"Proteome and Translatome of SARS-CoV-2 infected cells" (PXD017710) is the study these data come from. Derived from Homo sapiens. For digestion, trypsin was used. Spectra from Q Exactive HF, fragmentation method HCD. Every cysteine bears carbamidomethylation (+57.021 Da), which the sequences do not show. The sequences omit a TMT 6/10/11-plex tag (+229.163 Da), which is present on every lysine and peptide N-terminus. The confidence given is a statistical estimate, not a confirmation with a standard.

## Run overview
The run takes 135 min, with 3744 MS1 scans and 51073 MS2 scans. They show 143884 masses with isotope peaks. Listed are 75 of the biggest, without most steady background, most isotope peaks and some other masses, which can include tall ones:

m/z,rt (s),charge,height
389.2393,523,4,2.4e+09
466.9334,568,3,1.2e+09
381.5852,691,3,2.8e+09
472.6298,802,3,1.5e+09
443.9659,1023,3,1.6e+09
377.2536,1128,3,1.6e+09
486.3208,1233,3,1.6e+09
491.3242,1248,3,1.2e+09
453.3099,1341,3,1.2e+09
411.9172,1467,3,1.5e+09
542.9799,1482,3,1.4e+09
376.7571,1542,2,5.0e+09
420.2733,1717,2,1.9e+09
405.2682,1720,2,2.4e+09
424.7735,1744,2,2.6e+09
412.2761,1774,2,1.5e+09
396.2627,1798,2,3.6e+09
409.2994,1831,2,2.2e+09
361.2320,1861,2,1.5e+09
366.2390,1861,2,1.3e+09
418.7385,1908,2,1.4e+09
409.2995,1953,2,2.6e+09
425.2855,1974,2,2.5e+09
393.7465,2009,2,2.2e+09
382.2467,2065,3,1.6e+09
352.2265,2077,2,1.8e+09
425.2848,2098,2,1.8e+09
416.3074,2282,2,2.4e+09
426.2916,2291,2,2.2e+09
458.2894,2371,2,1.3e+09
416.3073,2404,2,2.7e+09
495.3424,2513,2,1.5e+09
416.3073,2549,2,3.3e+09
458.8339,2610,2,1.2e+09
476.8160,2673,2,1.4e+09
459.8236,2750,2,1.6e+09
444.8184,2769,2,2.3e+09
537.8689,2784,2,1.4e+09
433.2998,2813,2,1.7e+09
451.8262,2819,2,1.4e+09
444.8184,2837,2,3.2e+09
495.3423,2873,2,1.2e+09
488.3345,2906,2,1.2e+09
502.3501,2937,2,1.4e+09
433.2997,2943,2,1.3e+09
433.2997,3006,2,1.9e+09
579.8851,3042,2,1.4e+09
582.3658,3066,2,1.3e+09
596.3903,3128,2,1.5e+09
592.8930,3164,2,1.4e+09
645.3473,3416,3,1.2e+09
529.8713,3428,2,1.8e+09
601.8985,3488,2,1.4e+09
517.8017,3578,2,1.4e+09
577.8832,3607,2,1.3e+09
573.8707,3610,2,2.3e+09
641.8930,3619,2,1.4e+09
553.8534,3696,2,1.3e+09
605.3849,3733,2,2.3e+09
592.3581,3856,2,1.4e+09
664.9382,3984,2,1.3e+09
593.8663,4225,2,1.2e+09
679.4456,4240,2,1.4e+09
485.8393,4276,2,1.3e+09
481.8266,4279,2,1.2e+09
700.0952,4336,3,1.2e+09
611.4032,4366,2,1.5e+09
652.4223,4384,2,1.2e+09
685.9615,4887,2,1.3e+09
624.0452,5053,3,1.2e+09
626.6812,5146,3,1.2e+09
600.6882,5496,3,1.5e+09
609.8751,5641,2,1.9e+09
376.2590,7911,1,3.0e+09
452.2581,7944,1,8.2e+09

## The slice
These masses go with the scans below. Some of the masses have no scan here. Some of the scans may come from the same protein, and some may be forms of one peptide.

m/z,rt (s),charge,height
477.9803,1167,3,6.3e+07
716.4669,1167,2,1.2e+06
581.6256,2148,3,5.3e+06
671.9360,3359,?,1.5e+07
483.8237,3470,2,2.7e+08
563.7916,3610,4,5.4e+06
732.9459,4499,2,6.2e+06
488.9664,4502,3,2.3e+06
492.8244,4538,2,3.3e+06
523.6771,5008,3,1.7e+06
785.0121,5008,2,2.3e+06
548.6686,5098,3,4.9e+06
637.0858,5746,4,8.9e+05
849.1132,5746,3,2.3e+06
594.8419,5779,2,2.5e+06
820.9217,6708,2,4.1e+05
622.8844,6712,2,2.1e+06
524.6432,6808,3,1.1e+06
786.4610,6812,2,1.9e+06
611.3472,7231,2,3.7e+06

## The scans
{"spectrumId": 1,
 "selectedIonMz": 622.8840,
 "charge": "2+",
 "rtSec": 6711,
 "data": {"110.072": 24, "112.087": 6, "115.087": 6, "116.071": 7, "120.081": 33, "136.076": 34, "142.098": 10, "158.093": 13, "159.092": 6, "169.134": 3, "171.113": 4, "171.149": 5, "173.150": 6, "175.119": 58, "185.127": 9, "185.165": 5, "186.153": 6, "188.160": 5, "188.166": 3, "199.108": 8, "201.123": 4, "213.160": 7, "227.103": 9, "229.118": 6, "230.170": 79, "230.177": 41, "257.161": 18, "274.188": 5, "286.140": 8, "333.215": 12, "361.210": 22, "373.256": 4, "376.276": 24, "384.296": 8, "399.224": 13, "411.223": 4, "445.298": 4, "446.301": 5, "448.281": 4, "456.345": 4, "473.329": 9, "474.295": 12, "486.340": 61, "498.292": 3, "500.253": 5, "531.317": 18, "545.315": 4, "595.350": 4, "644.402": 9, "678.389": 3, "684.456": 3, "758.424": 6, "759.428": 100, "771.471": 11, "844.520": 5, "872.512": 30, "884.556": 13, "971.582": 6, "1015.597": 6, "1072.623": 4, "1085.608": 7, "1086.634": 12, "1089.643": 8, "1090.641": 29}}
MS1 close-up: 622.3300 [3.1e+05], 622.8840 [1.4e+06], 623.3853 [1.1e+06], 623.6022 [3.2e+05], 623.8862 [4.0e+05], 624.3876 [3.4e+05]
Ranking:
#1 MLGLDLVVR - 0.99
From: Dedicator of cytokinesis protein 5 (DOCK5, Q9H7D0)
Interpreted peaks: [(112.087, "Imm-R-NH3"), (158.093, "y1-NH3"), (171.113, "internal-LG"), (175.119, "y1"), (185.165, "internal-LV-CO"), (201.123, "internal-LD-CO"), (213.160, "internal-LV"), (229.118, "internal-LD"), (230.170, "cleaved tag"), (257.161, "y2-NH3"), (274.188, "y2"), (286.140, "internal-GLD"), (333.215, "a1"), (361.210, "b1"), (373.256, "y3"), (399.224, "internal-LGLD"), (446.301, "a2"), (474.295, "b2"), (486.340, "y4"), (531.317, "b3"), (644.402, "b4"), (759.428, "b5"), (771.471, "y7"), (844.520, "a6"), (872.512, "b6"), (884.556, "y8"), (971.582, "b7")]

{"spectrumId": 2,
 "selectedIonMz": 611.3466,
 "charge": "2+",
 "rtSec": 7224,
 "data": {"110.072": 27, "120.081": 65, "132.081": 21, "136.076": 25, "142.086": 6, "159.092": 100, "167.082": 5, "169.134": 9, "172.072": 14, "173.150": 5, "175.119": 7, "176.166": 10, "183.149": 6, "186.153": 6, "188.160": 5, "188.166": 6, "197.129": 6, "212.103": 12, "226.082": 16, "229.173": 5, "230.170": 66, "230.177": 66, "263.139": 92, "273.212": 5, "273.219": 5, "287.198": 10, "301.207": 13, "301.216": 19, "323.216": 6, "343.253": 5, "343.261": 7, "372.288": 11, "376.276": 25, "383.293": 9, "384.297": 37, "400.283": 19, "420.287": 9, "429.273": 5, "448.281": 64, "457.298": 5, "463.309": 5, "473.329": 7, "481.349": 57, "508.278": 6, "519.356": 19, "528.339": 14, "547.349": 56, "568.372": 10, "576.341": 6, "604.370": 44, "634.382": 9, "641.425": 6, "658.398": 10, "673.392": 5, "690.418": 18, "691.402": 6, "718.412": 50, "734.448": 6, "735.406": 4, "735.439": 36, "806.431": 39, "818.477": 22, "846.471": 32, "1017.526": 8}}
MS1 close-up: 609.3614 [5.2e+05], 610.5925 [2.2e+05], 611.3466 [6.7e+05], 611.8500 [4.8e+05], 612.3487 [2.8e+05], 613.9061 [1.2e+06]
Ranking: not identified

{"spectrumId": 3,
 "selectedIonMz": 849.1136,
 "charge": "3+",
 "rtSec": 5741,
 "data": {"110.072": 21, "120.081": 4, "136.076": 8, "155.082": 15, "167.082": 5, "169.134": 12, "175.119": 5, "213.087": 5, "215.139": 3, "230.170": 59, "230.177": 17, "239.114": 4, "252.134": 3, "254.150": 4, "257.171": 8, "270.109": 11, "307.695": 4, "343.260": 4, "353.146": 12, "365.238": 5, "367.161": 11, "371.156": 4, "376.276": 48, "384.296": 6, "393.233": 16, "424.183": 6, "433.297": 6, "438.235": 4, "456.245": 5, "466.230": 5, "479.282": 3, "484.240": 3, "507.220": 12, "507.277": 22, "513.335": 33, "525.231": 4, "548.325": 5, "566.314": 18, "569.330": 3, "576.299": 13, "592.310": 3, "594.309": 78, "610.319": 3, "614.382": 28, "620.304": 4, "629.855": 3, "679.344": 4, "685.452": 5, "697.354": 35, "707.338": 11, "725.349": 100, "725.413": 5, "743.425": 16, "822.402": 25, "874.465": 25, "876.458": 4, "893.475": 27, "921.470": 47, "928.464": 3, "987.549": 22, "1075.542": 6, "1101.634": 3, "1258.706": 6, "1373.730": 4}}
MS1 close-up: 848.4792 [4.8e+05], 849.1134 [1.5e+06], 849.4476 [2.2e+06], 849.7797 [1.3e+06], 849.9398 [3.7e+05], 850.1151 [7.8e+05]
Ranking:
#1 YNSMPVPGPN(deam)GTILMETHK - 0.99
From: High affinity copper uptake protein 1 (SLC31A1, O15431)
Interpreted peaks: [(110.072, "Imm-H"), (136.076, "Imm-Y"), (155.082, "internal-PG"), (213.087, "internal-PN(deam)"), (215.139, "internal-TI"), (230.170, "cleaved tag"), (239.114, "internal-TH"), (252.134, "internal-PGP"), (254.150, "internal-VPG"), (257.171, "y2^2+"), (270.109, "internal-GPN(deam)"), (307.695, "y3^2+"), (365.238, "a1"), (367.161, "internal-PGPN(deam)"), (371.156, "internal-PN(deam)GT"), (376.276, "y1"), (393.233, "b1"), (424.183, "internal-PGPN(deam)G"), (479.282, "a2"), (484.240, "internal-PN(deam)GTI"), (507.277, "b2"), (513.335, "y2"), (525.231, "internal-PGPN(deam)GT"), (566.314, "a3"), (576.299, "b3-H2O"), (594.309, "b3"), (614.382, "y3"), (629.855, "y9^2+"), (697.354, "a4"), (707.338, "b4-H2O"), (725.349, "b4"), (725.413, "y4-H2O"), (743.425, "y4"), (822.402, "b5"), (874.465, "y5"), (893.475, "a6"), (921.470, "b6"), (987.549, "y6"), (1075.542, "b8"), (1258.706, "y9"), (1373.730, "y10")]

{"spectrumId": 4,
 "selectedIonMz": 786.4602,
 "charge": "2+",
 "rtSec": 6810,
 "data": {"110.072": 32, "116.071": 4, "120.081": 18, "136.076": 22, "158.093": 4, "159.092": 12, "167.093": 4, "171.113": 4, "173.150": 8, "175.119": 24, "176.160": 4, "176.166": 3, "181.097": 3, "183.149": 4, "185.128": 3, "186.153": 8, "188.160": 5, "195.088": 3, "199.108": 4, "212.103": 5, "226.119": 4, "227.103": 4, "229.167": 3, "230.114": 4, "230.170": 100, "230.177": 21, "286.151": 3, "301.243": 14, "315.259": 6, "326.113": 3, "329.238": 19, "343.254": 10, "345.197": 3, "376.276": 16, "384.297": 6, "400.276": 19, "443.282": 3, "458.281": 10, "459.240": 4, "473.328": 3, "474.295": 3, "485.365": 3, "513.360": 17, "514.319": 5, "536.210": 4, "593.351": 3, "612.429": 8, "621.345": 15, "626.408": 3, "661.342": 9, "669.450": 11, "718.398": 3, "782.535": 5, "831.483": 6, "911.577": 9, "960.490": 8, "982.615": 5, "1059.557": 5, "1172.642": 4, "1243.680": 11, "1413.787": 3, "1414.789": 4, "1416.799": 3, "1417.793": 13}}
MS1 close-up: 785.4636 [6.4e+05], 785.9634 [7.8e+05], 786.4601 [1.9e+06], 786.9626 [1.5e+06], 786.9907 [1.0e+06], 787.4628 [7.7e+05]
Ranking:
#1 VALVGLEAWTQR - 0.99
From: Disintegrin and metalloproteinase domain-containing protein 15 (ADAM15, Q13444)
Interpreted peaks: [(158.093, "y1-NH3"), (159.092, "Imm-W"), (175.119, "y1"), (230.170, "cleaved tag"), (286.151, "y2-NH3"), (301.243, "a1"), (329.238, "b1"), (400.276, "b2"), (485.365, "a3"), (513.360, "b3"), (612.429, "b4"), (661.342, "y5"), (669.450, "b5"), (782.535, "b6"), (911.577, "b7"), (960.490, "y8"), (982.615, "b8"), (1059.557, "y9"), (1172.642, "y10"), (1243.680, "y11")]

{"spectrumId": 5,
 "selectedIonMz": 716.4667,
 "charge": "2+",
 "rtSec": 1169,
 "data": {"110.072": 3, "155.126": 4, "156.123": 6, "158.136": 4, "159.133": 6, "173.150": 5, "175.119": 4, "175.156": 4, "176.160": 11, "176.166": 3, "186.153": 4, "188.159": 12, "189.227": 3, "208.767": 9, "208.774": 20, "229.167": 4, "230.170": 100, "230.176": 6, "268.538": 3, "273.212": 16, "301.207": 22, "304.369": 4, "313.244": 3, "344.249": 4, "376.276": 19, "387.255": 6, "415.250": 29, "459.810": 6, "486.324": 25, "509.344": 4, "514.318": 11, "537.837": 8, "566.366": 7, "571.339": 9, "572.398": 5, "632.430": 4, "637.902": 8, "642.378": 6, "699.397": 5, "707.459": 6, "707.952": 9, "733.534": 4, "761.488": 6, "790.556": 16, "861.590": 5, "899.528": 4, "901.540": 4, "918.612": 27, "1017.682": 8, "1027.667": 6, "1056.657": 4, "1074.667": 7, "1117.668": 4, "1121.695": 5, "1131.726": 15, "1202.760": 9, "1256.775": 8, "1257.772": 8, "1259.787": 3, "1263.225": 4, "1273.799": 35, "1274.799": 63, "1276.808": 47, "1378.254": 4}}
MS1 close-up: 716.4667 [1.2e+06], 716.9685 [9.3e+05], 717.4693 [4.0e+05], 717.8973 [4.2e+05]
Ranking:
#1 ANVGAGKK - 0.99
From: Small ribosomal subunit protein eS24 (RPS24, P62847)
Interpreted peaks: [(230.170, "cleaved tag"), (273.212, "a1"), (301.207, "b1"), (376.276, "y1"), (387.255, "a2"), (415.250, "b2"), (459.810, "y5^2+"), (486.324, "a3"), (509.344, "y6^2+"), (514.318, "b3"), (566.366, "y7^2+"), (571.339, "b4"), (642.378, "b5"), (699.397, "b6"), (707.459, "precursor-H2O^2+"), (707.952, "precursor-NH3^2+"), (733.534, "y2"), (790.556, "y3"), (861.590, "y4"), (918.612, "y5"), (1017.682, "y6"), (1056.657, "b7"), (1131.726, "y7")]

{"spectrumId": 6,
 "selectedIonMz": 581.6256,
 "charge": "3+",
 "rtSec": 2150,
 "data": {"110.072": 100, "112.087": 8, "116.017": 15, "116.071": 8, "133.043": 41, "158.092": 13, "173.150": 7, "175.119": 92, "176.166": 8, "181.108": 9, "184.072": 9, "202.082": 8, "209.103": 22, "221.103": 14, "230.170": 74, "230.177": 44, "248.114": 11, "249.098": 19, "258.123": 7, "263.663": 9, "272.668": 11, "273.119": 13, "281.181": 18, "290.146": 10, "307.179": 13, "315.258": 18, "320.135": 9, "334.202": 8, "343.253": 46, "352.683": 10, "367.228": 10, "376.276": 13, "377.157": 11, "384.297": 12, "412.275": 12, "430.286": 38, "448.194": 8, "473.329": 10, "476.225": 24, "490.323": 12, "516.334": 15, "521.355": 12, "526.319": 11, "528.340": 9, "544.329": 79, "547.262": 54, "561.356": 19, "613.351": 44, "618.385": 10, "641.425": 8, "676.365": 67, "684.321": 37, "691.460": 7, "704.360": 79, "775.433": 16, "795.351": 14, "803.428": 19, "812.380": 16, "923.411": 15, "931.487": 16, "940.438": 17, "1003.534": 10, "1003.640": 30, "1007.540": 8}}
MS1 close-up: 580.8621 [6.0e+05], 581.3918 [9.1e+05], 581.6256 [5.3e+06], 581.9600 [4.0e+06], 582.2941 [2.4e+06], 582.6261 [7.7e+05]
Ranking:
#1 ISNCVQQHAWDR - 0.99
From: Dedicator of cytokinesis protein 5 (DOCK5, Q9H7D0)
Interpreted peaks: [(110.072, "Imm-H"), (112.087, "Imm-R-NH3"), (133.043, "Imm-C(cam)"), (158.092, "y1-NH3"), (175.119, "y1"), (181.108, "internal-HA-CO"), (184.072, "internal-SN-H2O"), (202.082, "internal-SN"), (209.103, "internal-HA"), (230.170, "cleaved tag"), (258.123, "internal-AW"), (273.119, "y2-NH3"), (290.146, "y2"), (315.258, "a1"), (343.253, "b1"), (412.275, "b2-H2O"), (430.286, "b2"), (476.225, "y3"), (516.334, "a3"), (526.319, "b3-H2O"), (544.329, "b3"), (547.262, "y4"), (676.365, "a4"), (684.321, "y5"), (704.360, "b4"), (775.433, "a5"), (795.351, "y6-NH3"), (803.428, "b5"), (812.380, "y6"), (923.411, "y7-NH3"), (931.487, "b6"), (940.438, "y7")]

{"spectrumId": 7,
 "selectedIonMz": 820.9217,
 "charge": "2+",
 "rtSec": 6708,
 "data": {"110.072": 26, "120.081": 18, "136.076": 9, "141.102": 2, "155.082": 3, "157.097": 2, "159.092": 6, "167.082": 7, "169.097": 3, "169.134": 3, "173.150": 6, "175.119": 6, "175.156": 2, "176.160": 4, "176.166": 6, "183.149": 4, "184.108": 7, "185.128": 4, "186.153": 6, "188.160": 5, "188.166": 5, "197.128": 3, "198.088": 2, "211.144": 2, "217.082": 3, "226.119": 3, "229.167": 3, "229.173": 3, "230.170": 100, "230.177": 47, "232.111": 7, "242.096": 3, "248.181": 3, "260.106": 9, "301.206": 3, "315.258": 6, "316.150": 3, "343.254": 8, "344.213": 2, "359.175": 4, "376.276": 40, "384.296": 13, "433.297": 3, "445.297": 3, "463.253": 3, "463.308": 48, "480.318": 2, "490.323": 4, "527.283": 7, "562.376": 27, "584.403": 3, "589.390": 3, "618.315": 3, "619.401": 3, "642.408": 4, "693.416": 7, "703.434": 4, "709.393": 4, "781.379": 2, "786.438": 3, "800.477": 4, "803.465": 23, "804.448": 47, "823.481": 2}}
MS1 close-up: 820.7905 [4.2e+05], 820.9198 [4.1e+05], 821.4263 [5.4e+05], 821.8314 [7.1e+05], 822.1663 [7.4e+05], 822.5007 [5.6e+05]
Ranking: unknown

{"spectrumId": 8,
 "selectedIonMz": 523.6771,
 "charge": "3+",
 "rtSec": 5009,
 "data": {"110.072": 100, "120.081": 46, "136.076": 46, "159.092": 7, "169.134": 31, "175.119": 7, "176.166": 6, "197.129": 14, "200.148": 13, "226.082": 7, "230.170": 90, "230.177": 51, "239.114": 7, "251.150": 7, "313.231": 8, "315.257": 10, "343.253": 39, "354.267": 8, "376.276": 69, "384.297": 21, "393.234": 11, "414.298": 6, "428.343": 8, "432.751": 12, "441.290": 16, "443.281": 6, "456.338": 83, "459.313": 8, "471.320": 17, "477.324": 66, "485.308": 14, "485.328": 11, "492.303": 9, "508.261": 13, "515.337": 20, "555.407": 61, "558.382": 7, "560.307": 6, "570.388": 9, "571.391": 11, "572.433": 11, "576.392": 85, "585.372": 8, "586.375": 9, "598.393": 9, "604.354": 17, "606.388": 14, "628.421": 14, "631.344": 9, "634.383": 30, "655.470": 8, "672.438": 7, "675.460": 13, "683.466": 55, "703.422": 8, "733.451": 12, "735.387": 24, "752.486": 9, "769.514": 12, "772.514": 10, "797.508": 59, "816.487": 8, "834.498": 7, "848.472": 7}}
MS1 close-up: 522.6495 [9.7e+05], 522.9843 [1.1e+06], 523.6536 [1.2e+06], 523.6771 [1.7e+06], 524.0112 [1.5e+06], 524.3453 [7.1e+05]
Ranking:
#1 LIVQNPVVTK - 0.99
From: Ubiquitin carboxyl-terminal hydrolase 34 (USP34, Q70CQ2)
Interpreted peaks: [(169.134, "internal-PV-CO"), (197.129, "internal-PV"), (230.170, "cleaved tag"), (315.257, "a1"), (343.253, "b1"), (376.276, "y1"), (428.343, "a2"), (456.338, "b2"), (459.313, "y2-H2O"), (477.324, "y2"), (555.407, "b3"), (558.382, "y3-H2O"), (576.392, "y3"), (655.470, "a4"), (675.460, "y4"), (683.466, "b4"), (769.514, "a5"), (772.514, "y5"), (797.508, "b5")]

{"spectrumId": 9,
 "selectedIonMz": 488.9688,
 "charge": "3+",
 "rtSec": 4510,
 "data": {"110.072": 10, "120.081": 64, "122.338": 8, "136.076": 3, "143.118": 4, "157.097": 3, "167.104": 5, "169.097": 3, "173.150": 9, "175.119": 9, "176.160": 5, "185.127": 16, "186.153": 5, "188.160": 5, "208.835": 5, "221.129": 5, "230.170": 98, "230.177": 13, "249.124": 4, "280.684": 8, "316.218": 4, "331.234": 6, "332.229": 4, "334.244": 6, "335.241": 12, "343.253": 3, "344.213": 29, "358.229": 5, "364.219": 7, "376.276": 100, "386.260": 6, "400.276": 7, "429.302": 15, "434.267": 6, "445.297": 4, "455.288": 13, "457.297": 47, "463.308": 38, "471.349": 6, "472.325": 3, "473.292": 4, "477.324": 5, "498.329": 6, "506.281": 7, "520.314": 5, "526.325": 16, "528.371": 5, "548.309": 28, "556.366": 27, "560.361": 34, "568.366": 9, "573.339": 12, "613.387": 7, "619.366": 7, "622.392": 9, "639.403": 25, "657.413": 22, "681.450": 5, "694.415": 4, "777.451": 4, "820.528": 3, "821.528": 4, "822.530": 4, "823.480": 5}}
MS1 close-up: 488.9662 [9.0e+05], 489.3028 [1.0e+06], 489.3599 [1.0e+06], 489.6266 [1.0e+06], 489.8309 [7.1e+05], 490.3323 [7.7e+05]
Ranking:
#1 NLVTFTPSK - 0.98
From: Dedicator of cytokinesis protein 5 (DOCK5, Q9H7D0)
Interpreted peaks: [(120.081, "Imm-F"), (221.129, "internal-TF-CO"), (230.170, "cleaved tag"), (249.124, "internal-TF"), (280.684, "y3^2+"), (316.218, "a1"), (344.213, "b1"), (376.276, "y1"), (429.302, "a2"), (445.297, "y2-H2O"), (457.297, "b2"), (463.308, "y2"), (528.371, "a3"), (556.366, "b3"), (560.361, "y3"), (639.403, "b4-H2O"), (657.413, "b4")]

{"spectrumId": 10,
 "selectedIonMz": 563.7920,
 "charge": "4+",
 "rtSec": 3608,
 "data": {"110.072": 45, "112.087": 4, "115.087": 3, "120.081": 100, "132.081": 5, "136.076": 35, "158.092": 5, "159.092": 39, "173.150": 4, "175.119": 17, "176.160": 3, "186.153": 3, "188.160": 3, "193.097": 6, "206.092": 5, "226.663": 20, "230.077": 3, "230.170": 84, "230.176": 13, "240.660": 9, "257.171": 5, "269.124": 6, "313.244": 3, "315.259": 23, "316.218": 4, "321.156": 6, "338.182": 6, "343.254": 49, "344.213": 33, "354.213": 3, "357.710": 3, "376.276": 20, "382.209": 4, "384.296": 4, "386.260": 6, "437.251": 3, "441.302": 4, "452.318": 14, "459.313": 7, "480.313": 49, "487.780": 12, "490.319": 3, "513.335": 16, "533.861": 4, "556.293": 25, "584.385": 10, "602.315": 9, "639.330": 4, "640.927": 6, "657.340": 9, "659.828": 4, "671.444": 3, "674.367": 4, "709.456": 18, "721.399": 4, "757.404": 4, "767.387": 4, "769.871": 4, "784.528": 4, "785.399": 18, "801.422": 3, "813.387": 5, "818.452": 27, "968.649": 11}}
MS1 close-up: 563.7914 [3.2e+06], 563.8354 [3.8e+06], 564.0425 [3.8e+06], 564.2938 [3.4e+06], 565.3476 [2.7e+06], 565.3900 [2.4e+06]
Ranking:
#1 IHFSGYDNDRPGNLVYR - 0.99
From: Serine protease 23 (PRSS23, O95084)
Interpreted peaks: [(110.072, "Imm-H"), (112.087, "Imm-R-NH3"), (120.081, "Imm-F"), (136.076, "Imm-Y"), (158.092, "y1-NH3"), (175.119, "y1"), (230.077, "internal-DN"), (230.170, "cleaved tag"), (240.660, "b2^2+"), (269.124, "internal-PGN"), (315.259, "a1"), (321.156, "y2-NH3"), (338.182, "y2"), (343.254, "b1"), (357.710, "b4^2+"), (382.209, "internal-PGNL"), (437.251, "y3"), (452.318, "a2"), (480.313, "b2"), (487.780, "y8^2+"), (602.315, "y10^2+"), (659.828, "y11^2+"), (721.399, "y6"), (769.871, "y13^2+"), (801.422, "y7-NH3"), (813.387, "y14^2+"), (818.452, "y7")]

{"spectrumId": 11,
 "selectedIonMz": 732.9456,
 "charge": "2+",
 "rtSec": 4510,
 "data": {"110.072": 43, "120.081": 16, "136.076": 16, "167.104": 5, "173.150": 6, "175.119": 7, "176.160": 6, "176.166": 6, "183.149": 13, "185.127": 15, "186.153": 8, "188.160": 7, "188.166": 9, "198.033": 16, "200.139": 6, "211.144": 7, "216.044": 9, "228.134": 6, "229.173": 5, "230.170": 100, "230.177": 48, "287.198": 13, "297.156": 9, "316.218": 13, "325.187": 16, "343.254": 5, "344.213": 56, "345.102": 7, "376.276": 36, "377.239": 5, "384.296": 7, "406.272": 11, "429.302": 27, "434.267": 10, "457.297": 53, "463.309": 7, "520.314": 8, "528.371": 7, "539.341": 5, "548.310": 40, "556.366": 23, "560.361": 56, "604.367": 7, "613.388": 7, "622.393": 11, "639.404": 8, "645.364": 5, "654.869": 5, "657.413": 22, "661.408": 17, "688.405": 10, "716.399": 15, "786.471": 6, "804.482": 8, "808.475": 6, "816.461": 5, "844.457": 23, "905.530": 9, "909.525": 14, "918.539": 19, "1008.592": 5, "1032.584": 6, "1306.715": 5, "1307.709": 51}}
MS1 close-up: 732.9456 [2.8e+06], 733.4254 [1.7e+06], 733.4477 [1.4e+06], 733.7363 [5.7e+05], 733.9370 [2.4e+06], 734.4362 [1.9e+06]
The same neutral mass as scan 9, at another charge and at about the same time. Shared peaks include scan 9's b1, b2, b3, b4, y1, y2 and y3.
Ranking:
#1 NLVTFTPSK - 0.99
From: Dedicator of cytokinesis protein 5 (DOCK5, Q9H7D0)
Interpreted peaks: [(120.081, "Imm-F"), (230.170, "cleaved tag"), (316.218, "a1"), (344.213, "b1"), (376.276, "y1"), (429.302, "a2"), (457.297, "b2"), (463.309, "y2"), (528.371, "a3"), (539.341, "b3-NH3"), (556.366, "b3"), (560.361, "y3"), (639.404, "b4-H2O"), (657.413, "b4"), (661.408, "y4"), (786.471, "b5-H2O"), (804.482, "b5"), (808.475, "y5"), (905.530, "b6"), (909.525, "y6"), (1008.592, "y7")]

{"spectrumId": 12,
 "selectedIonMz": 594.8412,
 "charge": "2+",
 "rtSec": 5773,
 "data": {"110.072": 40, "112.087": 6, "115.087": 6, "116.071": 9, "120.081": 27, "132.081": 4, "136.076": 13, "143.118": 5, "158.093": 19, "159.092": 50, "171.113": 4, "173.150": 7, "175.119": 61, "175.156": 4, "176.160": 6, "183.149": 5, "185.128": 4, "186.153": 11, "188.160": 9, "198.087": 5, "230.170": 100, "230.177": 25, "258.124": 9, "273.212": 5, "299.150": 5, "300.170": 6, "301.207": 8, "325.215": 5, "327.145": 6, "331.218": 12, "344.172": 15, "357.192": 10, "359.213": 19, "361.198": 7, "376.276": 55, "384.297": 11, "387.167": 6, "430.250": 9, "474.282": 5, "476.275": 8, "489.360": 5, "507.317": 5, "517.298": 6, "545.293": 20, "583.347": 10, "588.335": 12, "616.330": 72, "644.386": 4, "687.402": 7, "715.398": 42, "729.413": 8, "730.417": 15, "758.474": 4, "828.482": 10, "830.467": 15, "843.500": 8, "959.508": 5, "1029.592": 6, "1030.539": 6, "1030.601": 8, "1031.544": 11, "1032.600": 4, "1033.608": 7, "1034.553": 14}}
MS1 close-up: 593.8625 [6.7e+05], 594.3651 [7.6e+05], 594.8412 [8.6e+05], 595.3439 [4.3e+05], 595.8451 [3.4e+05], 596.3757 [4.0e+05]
Ranking:
#1 EWAVIWR - 0.99
From: Dedicator of cytokinesis protein 5 (DOCK5, Q9H7D0)
Interpreted peaks: [(112.087, "Imm-R-NH3"), (158.093, "y1-NH3"), (159.092, "Imm-W"), (175.119, "y1"), (230.170, "cleaved tag"), (331.218, "a1"), (344.172, "y2-NH3"), (357.192, "internal-WAV"), (359.213, "b1"), (361.198, "y2"), (474.282, "y3"), (517.298, "a2"), (545.293, "b2"), (588.335, "a3"), (616.330, "b3"), (644.386, "y5"), (687.402, "a4"), (715.398, "b4"), (828.482, "b5"), (830.467, "y6")]

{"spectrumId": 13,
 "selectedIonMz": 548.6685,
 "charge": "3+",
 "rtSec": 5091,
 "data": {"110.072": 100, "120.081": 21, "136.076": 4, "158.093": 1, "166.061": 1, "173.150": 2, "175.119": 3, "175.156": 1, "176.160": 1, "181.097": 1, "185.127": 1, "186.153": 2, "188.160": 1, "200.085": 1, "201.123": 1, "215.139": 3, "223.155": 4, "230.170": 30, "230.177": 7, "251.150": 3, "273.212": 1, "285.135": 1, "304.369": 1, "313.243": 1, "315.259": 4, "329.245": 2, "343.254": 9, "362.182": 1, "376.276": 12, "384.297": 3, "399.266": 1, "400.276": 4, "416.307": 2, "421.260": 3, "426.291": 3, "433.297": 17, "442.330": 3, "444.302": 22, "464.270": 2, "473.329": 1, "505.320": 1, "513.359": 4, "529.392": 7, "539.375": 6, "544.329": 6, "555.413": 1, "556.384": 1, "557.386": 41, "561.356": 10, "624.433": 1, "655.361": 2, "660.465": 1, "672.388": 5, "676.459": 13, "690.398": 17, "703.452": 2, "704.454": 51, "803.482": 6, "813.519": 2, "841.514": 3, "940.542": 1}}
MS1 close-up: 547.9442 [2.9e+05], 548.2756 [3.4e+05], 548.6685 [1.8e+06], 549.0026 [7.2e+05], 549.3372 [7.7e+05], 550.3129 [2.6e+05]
Ranking:
#1 LTLFHIEQGK - 0.99
From: Isoaspartyl peptidase/L-asparaginase (ASRGL1, Q7L266)
Interpreted peaks: [(110.072, "Imm-H"), (120.081, "Imm-F"), (215.139, "internal-TL"), (223.155, "internal-HI-CO"), (230.170, "cleaved tag"), (251.150, "internal-HI"), (285.135, "internal-FH"), (315.259, "a1"), (343.254, "b1"), (376.276, "y1"), (416.307, "a2"), (421.260, "b5^2+"), (426.291, "b2-H2O"), (433.297, "y2"), (444.302, "b2"), (529.392, "a3"), (539.375, "b3-H2O"), (544.329, "y3-NH3"), (557.386, "b3"), (561.356, "y3"), (672.388, "y4-H2O"), (676.459, "a4"), (690.398, "y4"), (704.454, "b4"), (803.482, "y5"), (813.519, "a5"), (841.514, "b5"), (940.542, "y6")]

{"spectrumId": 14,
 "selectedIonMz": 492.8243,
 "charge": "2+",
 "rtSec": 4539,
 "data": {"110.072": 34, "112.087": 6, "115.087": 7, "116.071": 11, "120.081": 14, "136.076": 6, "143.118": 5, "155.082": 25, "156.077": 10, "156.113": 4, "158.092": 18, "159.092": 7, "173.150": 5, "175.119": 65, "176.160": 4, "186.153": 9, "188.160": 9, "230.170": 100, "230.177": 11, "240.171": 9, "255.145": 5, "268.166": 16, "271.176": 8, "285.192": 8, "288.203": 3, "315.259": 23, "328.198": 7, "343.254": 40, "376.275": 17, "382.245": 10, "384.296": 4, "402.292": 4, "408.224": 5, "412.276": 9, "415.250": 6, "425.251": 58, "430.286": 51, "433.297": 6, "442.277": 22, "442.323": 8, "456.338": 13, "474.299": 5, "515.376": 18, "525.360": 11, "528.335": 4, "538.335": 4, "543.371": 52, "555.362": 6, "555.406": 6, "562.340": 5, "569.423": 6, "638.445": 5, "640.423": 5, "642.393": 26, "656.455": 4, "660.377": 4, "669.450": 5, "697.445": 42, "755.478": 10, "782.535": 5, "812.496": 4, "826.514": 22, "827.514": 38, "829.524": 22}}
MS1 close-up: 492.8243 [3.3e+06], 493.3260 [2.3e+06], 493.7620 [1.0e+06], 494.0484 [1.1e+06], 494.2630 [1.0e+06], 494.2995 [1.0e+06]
Ranking:
#1 ISLPGIR - 0.90
#2 LSLPGLR - 0.05
These differ only by I and L, which have the same mass.
From: Rhophilin-2 (RHPN2, Q8IUC4) (or a close relative)
Interpreted peaks for the first candidate: [(112.087, "Imm-R-NH3"), (155.082, "internal-PG"), (158.092, "y1-NH3"), (175.119, "y1"), (230.170, "cleaved tag"), (268.166, "internal-LPG"), (271.176, "y2-NH3"), (288.203, "y2"), (315.259, "a1"), (328.198, "y3-NH3"), (343.254, "b1"), (402.292, "a2"), (412.276, "b2-H2O"), (425.251, "y4-NH3"), (430.286, "b2"), (442.277, "y4"), (515.376, "a3"), (525.360, "b3-H2O"), (538.335, "y5-NH3"), (543.371, "b3"), (555.362, "y5"), (640.423, "b4"), (642.393, "y6"), (669.450, "a5"), (697.445, "b5")]

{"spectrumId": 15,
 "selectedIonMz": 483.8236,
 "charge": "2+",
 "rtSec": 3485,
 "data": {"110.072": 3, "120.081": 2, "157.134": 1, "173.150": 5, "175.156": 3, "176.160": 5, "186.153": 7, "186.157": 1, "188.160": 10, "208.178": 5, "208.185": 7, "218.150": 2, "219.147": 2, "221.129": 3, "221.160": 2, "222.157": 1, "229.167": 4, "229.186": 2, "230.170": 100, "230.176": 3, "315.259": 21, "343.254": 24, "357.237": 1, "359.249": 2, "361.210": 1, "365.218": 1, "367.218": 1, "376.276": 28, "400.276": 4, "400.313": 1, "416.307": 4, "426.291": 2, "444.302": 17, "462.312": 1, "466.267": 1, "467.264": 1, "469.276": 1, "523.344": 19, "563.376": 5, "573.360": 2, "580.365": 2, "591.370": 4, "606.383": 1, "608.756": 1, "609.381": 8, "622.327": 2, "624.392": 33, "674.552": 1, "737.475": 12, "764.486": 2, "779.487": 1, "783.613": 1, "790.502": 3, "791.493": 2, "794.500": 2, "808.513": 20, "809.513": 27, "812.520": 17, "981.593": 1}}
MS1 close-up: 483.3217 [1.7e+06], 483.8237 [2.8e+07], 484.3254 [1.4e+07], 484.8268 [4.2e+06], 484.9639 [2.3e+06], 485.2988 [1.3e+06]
Ranking: no confident match

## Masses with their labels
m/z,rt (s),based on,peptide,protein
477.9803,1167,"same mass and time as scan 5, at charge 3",ANVGAGKK,RPS24
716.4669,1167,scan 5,ANVGAGKK,RPS24
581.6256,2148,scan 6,ISNCVQQHAWDR,DOCK5
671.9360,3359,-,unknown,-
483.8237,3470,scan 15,unknown,-
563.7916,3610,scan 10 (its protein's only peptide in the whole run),IHFSGYDNDRPGNLVYR,PRSS23 (rests on one peptide)
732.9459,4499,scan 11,NLVTFTPSK,DOCK5
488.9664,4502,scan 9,NLVTFTPSK,DOCK5
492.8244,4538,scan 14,ISLPGIR,RHPN2 (or a close relative)
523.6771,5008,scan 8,LIVQNPVVTK,USP34
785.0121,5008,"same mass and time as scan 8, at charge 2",LIVQNPVVTK,USP34
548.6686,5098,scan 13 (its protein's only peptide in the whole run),LTLFHIEQGK,ASRGL1 (rests on one peptide)
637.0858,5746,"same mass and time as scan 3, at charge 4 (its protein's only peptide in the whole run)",YNSMPVPGPN(deam)GTILMETHK,SLC31A1 (rests on one peptide)
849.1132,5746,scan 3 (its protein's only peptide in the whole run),YNSMPVPGPN(deam)GTILMETHK,SLC31A1 (rests on one peptide)
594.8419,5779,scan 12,EWAVIWR,DOCK5
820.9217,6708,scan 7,unknown,-
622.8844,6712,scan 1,MLGLDLVVR,DOCK5
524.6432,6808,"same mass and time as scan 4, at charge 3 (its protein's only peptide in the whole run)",VALVGLEAWTQR,ADAM15 (rests on one peptide)
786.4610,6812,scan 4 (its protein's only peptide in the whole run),VALVGLEAWTQR,ADAM15 (rests on one peptide)
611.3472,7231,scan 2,unknown,-

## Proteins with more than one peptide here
- Scans 1, 6, 9, 11 and 12: 4 peptides of Dedicator of cytokinesis protein 5 (DOCK5, Q9H7D0). These scans cover residues 97-103, 158-166, 605-613 and 1529-1540 of its 1870 residues.